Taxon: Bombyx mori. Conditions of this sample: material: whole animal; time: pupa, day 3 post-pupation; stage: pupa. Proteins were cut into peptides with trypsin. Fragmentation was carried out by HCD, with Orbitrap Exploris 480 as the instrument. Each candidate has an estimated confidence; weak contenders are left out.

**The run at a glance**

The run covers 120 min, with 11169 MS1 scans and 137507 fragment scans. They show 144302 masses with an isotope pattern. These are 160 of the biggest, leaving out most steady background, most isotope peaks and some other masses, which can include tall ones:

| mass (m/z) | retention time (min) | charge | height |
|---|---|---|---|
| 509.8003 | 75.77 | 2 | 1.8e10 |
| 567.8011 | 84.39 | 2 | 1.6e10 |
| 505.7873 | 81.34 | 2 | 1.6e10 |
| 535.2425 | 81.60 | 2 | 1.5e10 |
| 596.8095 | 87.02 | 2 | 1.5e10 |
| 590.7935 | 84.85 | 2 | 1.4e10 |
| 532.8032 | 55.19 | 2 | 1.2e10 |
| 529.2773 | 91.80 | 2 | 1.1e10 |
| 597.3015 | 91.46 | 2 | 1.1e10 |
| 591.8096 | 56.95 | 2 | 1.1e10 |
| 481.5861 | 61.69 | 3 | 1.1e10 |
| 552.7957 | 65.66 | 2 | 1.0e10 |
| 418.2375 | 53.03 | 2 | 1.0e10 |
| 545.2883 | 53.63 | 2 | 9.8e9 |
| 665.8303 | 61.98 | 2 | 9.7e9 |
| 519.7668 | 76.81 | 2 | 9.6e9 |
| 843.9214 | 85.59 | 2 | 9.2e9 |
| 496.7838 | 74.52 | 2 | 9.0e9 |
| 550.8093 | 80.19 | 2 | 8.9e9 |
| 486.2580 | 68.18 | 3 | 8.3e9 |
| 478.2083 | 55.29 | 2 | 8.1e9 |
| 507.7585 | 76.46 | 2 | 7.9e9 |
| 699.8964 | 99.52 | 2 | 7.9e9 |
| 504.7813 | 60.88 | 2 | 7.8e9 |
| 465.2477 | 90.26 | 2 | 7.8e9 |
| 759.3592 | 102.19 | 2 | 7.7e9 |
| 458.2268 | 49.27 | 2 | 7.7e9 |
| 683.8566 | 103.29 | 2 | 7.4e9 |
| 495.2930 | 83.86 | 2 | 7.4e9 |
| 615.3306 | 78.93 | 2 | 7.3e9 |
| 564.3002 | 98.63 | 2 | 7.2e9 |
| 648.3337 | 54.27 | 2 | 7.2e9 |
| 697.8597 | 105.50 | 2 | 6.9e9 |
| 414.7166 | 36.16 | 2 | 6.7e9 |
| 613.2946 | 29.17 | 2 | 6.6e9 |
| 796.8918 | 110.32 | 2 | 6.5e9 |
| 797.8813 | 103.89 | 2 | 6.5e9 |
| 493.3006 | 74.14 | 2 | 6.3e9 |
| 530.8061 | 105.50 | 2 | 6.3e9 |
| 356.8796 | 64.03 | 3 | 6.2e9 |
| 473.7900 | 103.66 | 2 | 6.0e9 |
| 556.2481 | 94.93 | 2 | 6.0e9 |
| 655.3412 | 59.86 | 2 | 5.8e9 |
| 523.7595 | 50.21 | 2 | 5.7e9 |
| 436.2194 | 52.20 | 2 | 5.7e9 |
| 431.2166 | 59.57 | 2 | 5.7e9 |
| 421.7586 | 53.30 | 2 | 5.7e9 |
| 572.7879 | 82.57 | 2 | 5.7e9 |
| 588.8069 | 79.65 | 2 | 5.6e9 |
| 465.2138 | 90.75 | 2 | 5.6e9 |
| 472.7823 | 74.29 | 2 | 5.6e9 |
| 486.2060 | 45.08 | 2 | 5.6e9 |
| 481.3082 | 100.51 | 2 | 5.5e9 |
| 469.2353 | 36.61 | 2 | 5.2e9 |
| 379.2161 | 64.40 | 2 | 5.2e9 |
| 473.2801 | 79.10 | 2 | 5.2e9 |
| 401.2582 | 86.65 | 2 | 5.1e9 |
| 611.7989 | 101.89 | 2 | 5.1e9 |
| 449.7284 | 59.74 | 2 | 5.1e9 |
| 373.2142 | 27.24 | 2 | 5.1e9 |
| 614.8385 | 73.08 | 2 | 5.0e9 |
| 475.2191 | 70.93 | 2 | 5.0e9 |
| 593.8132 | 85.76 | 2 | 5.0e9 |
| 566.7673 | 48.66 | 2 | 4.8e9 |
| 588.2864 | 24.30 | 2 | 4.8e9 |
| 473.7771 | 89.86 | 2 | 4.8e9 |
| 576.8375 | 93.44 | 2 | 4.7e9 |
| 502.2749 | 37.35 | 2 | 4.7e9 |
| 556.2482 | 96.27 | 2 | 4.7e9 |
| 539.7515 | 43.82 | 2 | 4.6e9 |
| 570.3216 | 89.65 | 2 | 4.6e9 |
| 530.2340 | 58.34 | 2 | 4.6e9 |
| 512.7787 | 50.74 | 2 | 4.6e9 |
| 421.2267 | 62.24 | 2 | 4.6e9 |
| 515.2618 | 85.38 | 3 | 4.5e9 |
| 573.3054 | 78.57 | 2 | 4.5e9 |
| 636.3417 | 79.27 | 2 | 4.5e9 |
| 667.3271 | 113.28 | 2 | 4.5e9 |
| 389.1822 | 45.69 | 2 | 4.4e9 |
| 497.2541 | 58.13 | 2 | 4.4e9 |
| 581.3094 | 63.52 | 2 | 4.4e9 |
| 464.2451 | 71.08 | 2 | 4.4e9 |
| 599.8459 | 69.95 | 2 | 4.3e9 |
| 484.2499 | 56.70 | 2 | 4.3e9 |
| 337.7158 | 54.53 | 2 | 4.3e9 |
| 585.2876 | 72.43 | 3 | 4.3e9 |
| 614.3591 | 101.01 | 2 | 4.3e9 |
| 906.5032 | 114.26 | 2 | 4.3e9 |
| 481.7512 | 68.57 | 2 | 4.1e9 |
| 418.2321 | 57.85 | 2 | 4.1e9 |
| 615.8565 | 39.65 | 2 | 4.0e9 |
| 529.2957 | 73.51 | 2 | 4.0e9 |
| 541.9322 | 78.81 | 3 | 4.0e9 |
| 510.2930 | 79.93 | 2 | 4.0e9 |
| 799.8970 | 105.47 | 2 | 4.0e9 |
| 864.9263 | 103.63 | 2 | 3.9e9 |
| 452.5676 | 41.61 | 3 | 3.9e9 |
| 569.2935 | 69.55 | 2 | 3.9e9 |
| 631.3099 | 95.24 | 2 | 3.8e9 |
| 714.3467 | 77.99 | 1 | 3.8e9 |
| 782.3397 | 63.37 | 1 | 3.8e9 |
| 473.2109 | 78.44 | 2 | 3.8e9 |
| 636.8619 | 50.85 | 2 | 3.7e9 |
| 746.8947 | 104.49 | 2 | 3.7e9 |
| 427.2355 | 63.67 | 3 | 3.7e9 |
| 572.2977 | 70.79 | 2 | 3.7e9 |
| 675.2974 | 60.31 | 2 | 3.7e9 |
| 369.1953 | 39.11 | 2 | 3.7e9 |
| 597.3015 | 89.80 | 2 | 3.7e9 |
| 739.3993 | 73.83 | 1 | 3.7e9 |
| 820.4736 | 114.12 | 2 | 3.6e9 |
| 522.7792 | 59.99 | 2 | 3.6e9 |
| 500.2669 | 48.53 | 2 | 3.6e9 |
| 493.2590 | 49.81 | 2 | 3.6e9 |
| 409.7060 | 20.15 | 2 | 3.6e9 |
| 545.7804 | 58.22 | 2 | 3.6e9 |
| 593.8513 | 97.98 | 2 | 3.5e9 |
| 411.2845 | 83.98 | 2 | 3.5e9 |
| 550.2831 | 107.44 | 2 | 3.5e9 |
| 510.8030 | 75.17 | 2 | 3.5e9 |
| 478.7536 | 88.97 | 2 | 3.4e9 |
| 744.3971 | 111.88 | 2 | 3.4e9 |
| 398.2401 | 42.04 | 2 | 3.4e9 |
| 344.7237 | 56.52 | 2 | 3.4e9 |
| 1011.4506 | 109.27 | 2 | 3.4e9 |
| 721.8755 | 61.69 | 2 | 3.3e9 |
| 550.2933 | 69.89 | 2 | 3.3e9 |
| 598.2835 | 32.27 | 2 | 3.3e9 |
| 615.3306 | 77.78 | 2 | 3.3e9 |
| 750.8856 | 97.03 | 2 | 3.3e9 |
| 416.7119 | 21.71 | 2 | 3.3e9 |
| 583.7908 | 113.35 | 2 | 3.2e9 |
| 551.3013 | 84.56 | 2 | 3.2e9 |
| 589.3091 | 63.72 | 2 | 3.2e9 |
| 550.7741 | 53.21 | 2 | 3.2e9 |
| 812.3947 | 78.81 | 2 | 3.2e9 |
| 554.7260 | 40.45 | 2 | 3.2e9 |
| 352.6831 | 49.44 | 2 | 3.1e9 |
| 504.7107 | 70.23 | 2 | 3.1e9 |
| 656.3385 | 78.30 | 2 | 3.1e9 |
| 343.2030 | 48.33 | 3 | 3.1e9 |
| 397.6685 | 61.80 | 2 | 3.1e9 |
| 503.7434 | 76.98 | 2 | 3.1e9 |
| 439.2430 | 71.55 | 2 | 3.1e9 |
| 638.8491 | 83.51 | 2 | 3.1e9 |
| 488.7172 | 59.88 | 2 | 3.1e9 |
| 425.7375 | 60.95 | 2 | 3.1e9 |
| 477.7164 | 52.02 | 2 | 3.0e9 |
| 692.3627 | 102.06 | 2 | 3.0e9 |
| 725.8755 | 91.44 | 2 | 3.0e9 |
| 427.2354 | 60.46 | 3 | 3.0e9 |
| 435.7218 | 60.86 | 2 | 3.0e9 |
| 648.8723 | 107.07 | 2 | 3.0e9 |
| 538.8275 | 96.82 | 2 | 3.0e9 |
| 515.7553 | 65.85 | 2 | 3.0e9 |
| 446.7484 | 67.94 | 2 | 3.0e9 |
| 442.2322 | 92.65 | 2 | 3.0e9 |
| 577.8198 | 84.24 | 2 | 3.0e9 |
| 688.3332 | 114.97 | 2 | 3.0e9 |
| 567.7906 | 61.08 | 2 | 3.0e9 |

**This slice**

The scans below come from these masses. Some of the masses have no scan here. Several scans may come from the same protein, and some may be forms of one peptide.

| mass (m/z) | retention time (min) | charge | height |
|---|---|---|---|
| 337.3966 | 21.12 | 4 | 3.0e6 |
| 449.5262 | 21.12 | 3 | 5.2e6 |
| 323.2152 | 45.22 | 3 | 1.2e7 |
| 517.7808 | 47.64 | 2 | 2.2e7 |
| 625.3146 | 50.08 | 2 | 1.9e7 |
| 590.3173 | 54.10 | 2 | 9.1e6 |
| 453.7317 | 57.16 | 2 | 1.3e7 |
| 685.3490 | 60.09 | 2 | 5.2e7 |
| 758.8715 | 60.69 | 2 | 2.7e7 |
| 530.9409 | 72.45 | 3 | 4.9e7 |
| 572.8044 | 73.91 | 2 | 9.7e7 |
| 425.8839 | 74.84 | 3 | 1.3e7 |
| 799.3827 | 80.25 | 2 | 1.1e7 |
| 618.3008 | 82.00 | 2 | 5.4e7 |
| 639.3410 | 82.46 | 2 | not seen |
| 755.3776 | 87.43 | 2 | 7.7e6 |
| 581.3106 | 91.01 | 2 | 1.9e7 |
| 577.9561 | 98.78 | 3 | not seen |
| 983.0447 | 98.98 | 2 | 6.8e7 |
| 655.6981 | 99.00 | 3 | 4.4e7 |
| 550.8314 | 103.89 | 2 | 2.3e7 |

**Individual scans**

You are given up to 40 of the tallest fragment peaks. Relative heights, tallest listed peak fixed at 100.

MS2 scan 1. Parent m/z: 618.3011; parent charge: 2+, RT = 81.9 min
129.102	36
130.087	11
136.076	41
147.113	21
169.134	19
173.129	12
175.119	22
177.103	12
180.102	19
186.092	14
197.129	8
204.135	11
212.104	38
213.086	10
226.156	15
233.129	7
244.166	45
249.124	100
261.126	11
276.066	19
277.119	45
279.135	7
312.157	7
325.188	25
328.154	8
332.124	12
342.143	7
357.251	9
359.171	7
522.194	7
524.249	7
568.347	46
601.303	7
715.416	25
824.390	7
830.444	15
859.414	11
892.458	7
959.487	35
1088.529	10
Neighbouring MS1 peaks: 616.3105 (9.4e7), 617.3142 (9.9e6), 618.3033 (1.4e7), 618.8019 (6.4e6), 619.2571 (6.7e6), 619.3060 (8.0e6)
Candidate sequences:
1. FEEDFPNLPK (99%)
Peak labels:
- y1-H2O, 129.102
- y1-NH3, 130.087
- y1, 147.113
- int. PN, 212.104
- y2-H2O, 226.156
- y2, 244.166
- a2, 249.124
- b2, 277.119
- int. PNL, 325.188
- y3, 357.251
- int. FPN, 359.171
- y5, 568.347
- y6, 715.416
- y7, 830.444
- y8, 959.487
- y9, 1088.529

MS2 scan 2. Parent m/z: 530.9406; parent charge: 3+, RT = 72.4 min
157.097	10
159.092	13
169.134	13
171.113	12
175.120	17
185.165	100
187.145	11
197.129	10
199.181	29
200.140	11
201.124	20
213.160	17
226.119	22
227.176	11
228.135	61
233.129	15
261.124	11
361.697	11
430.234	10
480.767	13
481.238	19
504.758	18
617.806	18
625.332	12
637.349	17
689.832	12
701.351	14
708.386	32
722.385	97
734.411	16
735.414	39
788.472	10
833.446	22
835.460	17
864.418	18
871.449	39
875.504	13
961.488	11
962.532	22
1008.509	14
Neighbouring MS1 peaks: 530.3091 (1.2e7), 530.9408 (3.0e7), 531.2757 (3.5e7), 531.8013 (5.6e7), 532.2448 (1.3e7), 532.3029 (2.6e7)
Candidate sequences: unknown

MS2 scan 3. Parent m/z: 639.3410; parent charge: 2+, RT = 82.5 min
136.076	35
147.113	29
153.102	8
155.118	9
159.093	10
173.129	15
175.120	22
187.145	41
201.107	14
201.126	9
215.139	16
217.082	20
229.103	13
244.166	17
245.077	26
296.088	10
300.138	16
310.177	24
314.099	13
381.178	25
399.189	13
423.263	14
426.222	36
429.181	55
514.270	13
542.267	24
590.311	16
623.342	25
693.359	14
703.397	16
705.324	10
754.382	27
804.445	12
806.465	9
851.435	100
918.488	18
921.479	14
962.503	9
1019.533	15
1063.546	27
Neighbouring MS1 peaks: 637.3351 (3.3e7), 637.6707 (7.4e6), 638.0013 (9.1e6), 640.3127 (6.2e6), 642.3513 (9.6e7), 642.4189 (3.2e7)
Candidate sequences:
1. SGLTNTLMNGLR via the M+1 peak (90%)
Peak labels:
- y1, 175.120
- y5, 590.311
- y6, 703.397
- y7, 804.445
- y8, 918.488
- y9, 1019.533

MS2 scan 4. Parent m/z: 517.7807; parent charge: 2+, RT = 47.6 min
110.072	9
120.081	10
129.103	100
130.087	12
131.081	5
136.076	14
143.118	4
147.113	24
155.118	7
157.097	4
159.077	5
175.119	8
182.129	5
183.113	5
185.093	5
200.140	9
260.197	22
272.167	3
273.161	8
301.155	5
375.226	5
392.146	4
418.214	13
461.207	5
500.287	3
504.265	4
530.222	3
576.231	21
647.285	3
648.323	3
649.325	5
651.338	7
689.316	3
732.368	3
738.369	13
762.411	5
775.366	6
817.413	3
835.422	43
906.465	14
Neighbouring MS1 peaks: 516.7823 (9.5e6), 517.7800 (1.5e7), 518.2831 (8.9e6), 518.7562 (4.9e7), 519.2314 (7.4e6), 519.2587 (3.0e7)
Candidate sequences:
1. KAPSFEDLK (99%)
Peak labels:
- Imm-F, 120.081
- y1-H2O, 129.103
- y1-NH3, 130.087
- y1, 147.113
- int. PS-CO, 157.097
- b2-H2O, 182.129
- b2-NH3, 183.113
- int. PS, 185.093
- b2, 200.140
- y2, 260.197
- y3, 375.226
- int. FED, 392.146
- y7^2, 418.214
- int. PSFE, 461.207
- y4, 504.265
- int. PSFED, 576.231
- y5, 651.338
- int. PSFEDL, 689.316
- y6, 738.369
- b7, 775.366
- y7-H2O, 817.413
- y7, 835.422
- y8, 906.465

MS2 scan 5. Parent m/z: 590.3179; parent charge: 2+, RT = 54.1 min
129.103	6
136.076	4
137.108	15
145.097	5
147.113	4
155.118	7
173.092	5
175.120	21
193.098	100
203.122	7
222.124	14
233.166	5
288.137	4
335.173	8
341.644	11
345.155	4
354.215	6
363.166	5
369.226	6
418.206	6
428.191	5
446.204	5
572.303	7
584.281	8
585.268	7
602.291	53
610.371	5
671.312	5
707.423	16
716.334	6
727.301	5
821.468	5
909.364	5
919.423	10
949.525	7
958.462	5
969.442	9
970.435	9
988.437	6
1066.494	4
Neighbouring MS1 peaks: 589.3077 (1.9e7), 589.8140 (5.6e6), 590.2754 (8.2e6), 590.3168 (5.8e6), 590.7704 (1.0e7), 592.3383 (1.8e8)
Candidate sequences:
1. VMGANPPLQPR (99%)
Peak labels:
- y1, 175.120
- a2, 203.122
- b3, 288.137
- y6^2, 354.215
- y5, 610.371
- y6, 707.423
- y7, 821.468
- y9, 949.525

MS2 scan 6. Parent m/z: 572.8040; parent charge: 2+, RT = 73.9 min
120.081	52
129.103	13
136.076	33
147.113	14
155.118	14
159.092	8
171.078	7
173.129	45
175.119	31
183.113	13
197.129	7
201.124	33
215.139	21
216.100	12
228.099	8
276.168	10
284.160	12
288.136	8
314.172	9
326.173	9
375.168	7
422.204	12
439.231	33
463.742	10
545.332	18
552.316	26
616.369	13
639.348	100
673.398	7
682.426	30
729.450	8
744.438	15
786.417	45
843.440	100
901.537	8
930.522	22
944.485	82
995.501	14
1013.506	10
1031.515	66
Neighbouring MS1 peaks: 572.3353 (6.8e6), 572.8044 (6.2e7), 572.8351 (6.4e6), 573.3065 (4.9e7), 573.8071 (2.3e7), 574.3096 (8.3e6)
Candidate sequences:
1. LSTGFSIYTR (99%)
Peak labels:
- Imm-F, 120.081
- Imm-Y, 136.076
- a2, 173.129
- y1, 175.119
- b2-H2O, 183.113
- b2, 201.124
- y2, 276.168
- b3-H2O, 284.160
- y3-NH3, 422.204
- y3, 439.231
- y8-H2O^2, 463.742
- y4, 552.316
- y5, 639.348
- y6, 786.417
- y7, 843.440
- y8, 944.485
- y9-H2O, 1013.506
- y9, 1031.515
Likely also present: EITALAPSTIK (2+), giving y1 147.113, y5 545.332, y6 616.369, y7 729.450, y9 901.537

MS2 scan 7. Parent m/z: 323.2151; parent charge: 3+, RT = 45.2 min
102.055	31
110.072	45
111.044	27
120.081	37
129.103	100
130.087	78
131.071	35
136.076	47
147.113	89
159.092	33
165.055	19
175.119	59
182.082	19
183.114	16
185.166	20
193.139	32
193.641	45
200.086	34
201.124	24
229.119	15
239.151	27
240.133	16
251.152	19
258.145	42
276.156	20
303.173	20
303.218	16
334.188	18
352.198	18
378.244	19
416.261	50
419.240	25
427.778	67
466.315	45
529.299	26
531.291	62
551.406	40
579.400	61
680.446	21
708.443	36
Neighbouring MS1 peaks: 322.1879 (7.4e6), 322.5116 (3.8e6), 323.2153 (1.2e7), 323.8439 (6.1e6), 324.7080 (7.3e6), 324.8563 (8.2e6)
Candidate sequences:
1. LVRPLIEK (99%)
Peak labels:
- Imm-E, 102.055
- y1-H2O, 129.103
- y1-NH3, 130.087
- y1, 147.113
- a2, 185.166
- y2-H2O, 258.145
- y2, 276.156
- y6^2, 378.244
- y7^2, 427.778
- b4, 466.315
- a5, 551.406
- b5, 579.400

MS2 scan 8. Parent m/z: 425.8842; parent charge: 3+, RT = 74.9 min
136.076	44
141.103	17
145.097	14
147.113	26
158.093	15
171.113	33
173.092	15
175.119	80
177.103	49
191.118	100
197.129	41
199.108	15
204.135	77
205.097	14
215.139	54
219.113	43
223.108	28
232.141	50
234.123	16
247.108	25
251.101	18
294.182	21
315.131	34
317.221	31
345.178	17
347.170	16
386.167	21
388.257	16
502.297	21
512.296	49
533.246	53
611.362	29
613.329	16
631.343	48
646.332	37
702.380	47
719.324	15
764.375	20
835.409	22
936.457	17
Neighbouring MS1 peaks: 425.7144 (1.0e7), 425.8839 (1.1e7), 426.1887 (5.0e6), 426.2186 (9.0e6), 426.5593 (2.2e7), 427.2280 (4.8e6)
Candidate sequences:
1. ELPTAAFDHFK (90%)
Peak labels:
- y1, 147.113
- a2, 215.139
- y2, 294.182
- y9^3, 345.178
- y5^2, 347.170
- y6, 764.375
- y7, 835.409
- y8, 936.457

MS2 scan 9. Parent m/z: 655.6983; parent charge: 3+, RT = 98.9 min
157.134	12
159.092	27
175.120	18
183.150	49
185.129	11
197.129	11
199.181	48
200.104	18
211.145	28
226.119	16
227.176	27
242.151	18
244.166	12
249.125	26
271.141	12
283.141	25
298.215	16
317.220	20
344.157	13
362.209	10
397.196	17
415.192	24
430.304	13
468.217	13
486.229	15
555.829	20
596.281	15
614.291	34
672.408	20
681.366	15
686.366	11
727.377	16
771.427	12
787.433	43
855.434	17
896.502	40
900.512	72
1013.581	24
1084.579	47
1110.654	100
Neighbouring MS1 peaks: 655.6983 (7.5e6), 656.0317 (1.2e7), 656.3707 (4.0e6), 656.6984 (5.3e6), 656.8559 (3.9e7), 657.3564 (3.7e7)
Candidate sequences:
1. AGGSAAAQLQPLLDNQIGLK (99%)
Peak labels:
- int. PL-CO, 183.150
- int. LL-CO, 199.181
- int. AQ, 200.104
- int. PL, 211.145
- int. QP, 226.119
- int. LL, 227.176
- int. QL, 242.151
- int. AAQ, 271.141
- y3, 317.220
- b5, 344.157
- b6, 415.192
- y4, 430.304
- b7-H2O, 468.217
- b7, 486.229
- y10^2, 555.829
- b8-H2O, 596.281
- b8, 614.291
- y6, 672.408
- b9, 727.377
- y7, 787.433
- b10, 855.434
- y8, 900.512
- y10, 1110.654

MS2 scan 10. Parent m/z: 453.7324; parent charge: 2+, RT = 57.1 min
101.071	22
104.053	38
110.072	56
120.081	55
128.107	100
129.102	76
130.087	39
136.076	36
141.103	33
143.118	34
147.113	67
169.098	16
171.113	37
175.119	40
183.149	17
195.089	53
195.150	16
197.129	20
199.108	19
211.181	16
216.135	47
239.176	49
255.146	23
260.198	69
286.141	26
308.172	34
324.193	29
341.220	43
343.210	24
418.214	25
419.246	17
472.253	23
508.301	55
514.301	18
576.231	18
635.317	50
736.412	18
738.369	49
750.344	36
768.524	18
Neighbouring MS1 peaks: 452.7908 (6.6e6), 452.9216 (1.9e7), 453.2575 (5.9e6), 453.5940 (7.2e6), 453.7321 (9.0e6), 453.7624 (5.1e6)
Compared with scan 4, this peptide measures about 128.10 Da lighter. Recurring here: that scan's y1, y2, y6 and y7^2.
Candidate sequences:
1. APSFEDLK (99%)
Peak labels:
- Imm-F, 120.081
- y1-H2O, 129.102
- y1-NH3, 130.087
- a2, 141.103
- y1, 147.113
- b2, 169.098
- y2, 260.198
- y7^2, 418.214
- int. PSFED, 576.231
- y6, 738.369

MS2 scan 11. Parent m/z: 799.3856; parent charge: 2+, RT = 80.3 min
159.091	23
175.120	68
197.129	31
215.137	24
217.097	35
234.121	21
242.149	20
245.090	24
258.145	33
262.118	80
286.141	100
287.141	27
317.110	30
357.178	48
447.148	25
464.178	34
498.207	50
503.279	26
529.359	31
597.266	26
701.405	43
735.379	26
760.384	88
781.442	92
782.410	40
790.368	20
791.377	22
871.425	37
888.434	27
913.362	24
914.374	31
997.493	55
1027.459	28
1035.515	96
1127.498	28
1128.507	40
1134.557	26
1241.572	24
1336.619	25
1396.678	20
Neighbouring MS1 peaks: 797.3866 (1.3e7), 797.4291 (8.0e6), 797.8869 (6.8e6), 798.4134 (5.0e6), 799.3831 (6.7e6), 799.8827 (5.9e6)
Candidate sequences:
1. FNSDVFQGAENLEK (90%)
Peak labels:
- a2, 234.121
- b2-NH3, 245.090
- y2-H2O, 258.145
- b2, 262.118
- int. NSD, 317.110
- int. ENL, 357.178
- b4-NH3, 447.148
- b4, 464.178
- y4, 503.279
- y7, 760.384
- precursor-H2O^2, 790.368
- y8-NH3, 871.425
- y8, 888.434
- y9, 1035.515
- y10, 1134.557
- y12, 1336.619

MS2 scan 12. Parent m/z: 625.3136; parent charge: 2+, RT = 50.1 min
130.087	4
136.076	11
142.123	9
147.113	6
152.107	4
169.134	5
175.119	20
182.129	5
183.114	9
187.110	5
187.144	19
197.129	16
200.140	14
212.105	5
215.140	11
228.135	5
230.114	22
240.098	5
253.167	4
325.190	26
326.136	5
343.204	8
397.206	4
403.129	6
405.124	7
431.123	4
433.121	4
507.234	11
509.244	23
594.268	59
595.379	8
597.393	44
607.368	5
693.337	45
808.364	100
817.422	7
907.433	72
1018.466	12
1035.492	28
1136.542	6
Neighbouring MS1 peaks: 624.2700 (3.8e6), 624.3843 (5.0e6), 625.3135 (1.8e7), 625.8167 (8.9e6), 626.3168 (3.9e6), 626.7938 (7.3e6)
Candidate sequences:
1. LTQVDVSSNMR (99%)
Peak labels:
- y1, 175.119
- int. VS, 187.110
- a2, 187.144
- b2-H2O, 197.129
- int. QV-CO, 200.140
- int. TQ-H2O, 212.105
- b2, 215.140
- int. QV, 228.135
- int. TQ, 230.114
- b3-H2O, 325.190
- y4, 507.234
- y9-H2O^2, 509.244
- y5, 594.268
- y6, 693.337
- y7, 808.364
- y8, 907.433
- y9-NH3, 1018.466
- y9, 1035.492
- y10, 1136.542

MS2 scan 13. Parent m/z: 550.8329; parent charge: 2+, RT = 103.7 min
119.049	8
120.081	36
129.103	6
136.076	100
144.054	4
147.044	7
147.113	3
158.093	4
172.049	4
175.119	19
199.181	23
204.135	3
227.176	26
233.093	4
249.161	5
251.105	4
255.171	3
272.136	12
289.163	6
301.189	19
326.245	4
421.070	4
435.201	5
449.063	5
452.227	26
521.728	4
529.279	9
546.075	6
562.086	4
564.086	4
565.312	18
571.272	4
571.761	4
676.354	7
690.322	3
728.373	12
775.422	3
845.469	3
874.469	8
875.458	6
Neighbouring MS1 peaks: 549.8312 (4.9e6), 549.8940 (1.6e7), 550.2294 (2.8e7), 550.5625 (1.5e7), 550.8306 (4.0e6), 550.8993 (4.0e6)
Candidate sequences:
1. ILVVFPMPGK (99%)
Peak labels:
- Imm-F, 120.081
- y1-H2O, 129.103
- y1, 147.113
- a2, 199.181
- y2, 204.135
- b2, 227.176
- y3, 301.189
- b3, 326.245
- y5, 529.279
- y6, 676.354
- y7, 775.422

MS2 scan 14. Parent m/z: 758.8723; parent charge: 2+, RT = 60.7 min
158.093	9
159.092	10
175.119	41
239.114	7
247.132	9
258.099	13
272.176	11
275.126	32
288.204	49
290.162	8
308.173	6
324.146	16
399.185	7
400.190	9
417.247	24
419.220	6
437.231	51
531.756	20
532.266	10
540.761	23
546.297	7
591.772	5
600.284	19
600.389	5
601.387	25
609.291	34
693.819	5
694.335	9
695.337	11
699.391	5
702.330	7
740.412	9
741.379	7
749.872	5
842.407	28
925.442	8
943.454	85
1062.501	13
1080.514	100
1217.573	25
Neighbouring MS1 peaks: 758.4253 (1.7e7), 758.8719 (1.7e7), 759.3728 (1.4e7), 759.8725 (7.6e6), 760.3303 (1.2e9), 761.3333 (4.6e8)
Candidate sequences: unidentified

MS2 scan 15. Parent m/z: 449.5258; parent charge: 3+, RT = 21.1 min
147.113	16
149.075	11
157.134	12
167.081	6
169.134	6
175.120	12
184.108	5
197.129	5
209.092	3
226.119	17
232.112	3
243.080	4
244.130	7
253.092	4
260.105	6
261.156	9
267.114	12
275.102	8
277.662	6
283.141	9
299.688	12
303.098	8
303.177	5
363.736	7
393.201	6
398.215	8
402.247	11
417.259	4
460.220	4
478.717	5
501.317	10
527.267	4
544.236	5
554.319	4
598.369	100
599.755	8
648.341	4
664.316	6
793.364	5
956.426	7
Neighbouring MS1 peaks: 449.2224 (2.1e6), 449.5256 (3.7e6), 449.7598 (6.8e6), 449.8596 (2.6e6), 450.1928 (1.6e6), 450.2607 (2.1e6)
Candidate sequences:
1. MQMYEHEHNK (99%)
Peak labels:
- y1, 147.113
- a2, 232.112
- b2-NH3, 243.080
- y2-NH3, 244.130
- b2, 260.105
- y2, 261.156
- y3, 398.215
- y7^2, 478.717
- y4, 527.267
- y8^2, 544.236
- y9-NH3^2, 599.755
- y5, 664.316
- y6, 793.364
- y7, 956.426
Likely also present: GDKPVVAGR (2+), giving y1 175.120, y3 303.177, y4 402.247, y5 501.317, y6 598.369

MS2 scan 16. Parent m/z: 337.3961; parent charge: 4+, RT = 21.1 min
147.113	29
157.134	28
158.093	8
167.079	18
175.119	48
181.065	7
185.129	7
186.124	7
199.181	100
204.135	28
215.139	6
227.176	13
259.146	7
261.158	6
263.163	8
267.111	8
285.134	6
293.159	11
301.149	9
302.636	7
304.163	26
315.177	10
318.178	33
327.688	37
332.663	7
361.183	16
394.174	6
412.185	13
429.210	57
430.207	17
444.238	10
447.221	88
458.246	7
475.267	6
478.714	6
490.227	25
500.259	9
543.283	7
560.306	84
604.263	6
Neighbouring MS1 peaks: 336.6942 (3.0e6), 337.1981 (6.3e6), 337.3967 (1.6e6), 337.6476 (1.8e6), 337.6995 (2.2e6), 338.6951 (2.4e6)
The same neutral mass as scan 15, at another charge and at about the same time. Shared peaks include that scan's y1, y2 and y7^2.
Candidate sequences:
1. MQMYEHEHNK (90%)
Peak labels:
- y1, 147.113
- y2, 261.158
- y5^2, 332.663
- y7^2, 478.714

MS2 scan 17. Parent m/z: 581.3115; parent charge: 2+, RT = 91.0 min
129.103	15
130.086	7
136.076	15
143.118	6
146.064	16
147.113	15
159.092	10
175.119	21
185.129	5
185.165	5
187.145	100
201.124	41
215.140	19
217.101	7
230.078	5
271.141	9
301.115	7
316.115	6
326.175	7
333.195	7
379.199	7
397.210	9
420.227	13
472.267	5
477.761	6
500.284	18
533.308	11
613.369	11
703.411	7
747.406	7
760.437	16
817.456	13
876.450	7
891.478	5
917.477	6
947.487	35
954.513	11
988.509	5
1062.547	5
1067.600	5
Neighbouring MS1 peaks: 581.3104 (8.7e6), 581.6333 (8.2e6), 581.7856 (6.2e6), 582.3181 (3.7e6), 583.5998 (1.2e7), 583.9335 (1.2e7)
Candidate sequences:
1. TIAEDVLSWK (99%)
Peak labels:
- y1-H2O, 129.103
- y1-NH3, 130.086
- y1, 147.113
- Imm-W, 159.092
- int. IA, 185.129
- a2, 187.145
- int. LS, 201.124
- b2, 215.140
- int. AED, 316.115
- y2, 333.195
- b4-H2O, 397.210
- y3, 420.227
- y4, 533.308
- y6, 747.406
- y7, 876.450
- y8, 947.487

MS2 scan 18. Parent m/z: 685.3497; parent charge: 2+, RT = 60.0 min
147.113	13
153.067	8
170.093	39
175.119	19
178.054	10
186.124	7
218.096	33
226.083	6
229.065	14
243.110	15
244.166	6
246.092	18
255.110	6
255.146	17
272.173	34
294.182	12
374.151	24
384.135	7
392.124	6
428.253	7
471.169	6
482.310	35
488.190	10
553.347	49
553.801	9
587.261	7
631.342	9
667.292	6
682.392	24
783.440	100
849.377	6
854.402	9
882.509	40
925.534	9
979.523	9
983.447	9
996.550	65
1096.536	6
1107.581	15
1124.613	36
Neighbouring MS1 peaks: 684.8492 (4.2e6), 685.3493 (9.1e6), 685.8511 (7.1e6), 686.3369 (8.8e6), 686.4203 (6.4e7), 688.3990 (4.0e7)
Candidate sequences:
1. NMQNVTEAPLPR (99%)
Peak labels:
- y1, 175.119
- a2, 218.096
- b2-NH3, 229.065
- int. QN, 243.110
- b2, 246.092
- y2-NH3, 255.146
- y2, 272.173
- b3, 374.151
- b4-NH3, 471.169
- y4, 482.310
- b4, 488.190
- y5, 553.347
- y10-H2O^2, 553.801
- b5, 587.261
- y6, 682.392
- y7, 783.440
- y8, 882.509
- y9-NH3, 979.523
- y9, 996.550
- y10-NH3, 1107.581
- y10, 1124.613

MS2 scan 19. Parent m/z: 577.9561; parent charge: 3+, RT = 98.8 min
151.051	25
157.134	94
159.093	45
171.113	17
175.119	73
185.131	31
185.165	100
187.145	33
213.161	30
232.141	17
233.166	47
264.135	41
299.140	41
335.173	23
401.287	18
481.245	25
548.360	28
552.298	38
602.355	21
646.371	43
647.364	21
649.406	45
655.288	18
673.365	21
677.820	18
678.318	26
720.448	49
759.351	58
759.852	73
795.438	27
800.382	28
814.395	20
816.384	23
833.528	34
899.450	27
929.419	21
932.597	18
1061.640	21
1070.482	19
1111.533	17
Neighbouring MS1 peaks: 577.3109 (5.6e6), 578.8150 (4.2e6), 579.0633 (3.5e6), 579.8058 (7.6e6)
Candidate sequences: not identified
A peptide near this m/z would explain some peaks: AIDENKEVLATFLIR (3+), giving y1 175.119, y3 401.287, y5 649.406, b7 800.382, y7 833.528, b8 899.450, y8 932.597, y9 1061.640

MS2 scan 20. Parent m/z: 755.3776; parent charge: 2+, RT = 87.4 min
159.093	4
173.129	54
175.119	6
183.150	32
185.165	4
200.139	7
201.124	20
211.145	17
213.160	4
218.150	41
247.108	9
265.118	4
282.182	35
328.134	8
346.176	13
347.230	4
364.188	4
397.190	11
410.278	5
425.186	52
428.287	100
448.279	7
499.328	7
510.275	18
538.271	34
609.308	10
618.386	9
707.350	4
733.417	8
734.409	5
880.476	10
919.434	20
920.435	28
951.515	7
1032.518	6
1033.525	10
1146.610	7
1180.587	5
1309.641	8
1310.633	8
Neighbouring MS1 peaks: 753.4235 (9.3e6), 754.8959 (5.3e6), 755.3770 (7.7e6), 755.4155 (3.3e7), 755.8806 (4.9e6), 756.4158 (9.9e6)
Candidate sequences:
1. TVEDNAFDGLTSLK (99%)
Peak labels:
- a2, 173.129
- b2, 201.124
- y3, 347.230
- y4, 448.279
- y6, 618.386
- y7, 733.417
- y8, 880.476
- y9, 951.515
- y11, 1180.587
- y12, 1309.641

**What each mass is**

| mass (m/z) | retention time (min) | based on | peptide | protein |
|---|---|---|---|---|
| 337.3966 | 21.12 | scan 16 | MQMYEHEHNK | Proteasome beta subunit (Q1HQ18) |
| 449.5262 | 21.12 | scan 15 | MQMYEHEHNK | Proteasome beta subunit (Q1HQ18) |
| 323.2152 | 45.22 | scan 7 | LVRPLIEK | UDP-glucuronosyltransferase (A0A8R2C8H1) |
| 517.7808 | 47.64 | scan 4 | KAPSFEDLK | UDP-glucuronosyltransferase (A0A8R2C8H1) |
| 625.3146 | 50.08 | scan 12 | LTQVDVSSNMR | UDP-glucuronosyltransferase (A0A8R2C8H1) |
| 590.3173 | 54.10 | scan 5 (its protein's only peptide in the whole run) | VMGANPPLQPR | PH domain-containing protein (A0A8R2AI55) (rests on one peptide) |
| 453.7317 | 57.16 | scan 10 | APSFEDLK | UDP-glucuronosyltransferase (A0A8R2C8H1) |
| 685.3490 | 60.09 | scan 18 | NMQNVTEAPLPR | Proteasome beta subunit (Q1HQ18) |
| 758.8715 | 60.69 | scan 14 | unassigned | - |
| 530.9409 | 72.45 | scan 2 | unassigned | - |
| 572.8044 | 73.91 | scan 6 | LSTGFSIYTR | Proteasome beta subunit (Q1HQ18) |
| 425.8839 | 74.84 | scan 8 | ELPTAAFDHFK | LRRCT domain-containing protein (A0A8R2HSY4) |
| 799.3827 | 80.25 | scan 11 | FNSDVFQGAENLEK | LRRCT domain-containing protein (A0A8R2HSY4) |
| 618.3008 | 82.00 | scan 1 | FEEDFPNLPK | UDP-glucuronosyltransferase (A0A8R2C8H1) |
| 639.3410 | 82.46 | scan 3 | SGLTNTLMNGLR via the M+1 peak | - |
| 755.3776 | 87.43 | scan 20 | TVEDNAFDGLTSLK | LRRCT domain-containing protein (A0A8R2HSY4) |
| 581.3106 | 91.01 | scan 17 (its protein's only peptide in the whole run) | TIAEDVLSWK | Diphosphomevalonate decarboxylase (A5A7A2) (rests on one peptide) |
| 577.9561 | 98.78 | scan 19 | unassigned | - |
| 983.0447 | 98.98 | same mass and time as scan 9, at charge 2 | AGGSAAAQLQPLLDNQIGLK | Proteasome beta subunit (Q1HQ18) |
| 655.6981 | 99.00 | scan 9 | AGGSAAAQLQPLLDNQIGLK | Proteasome beta subunit (Q1HQ18) |
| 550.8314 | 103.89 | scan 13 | ILVVFPMPGK | UDP-glucuronosyltransferase (A0A8R2C8H1) |

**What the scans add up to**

- Scans 1, 4, 7, 10, 12 and 13: 6 peptides of UDP-glucuronosyltransferase (100500754, A0A8R2C8H1). These scans cover residues 32-41, 76-86, 230-237, 241-249 and 340-349 of its 531 residues.
- Scans 6, 9, 15, 16 and 18: 4 peptides of Proteasome beta subunit (100101166, Q1HQ18). These scans cover residues 48-57, 91-100 and 156-187 of its 232 residues.
- Scans 8, 11 and 20: 3 peptides of LRRCT domain-containing protein (A0A8R2HSY4). These scans cover residues 257-270, 352-365 and 425-435 of its 1326 residues.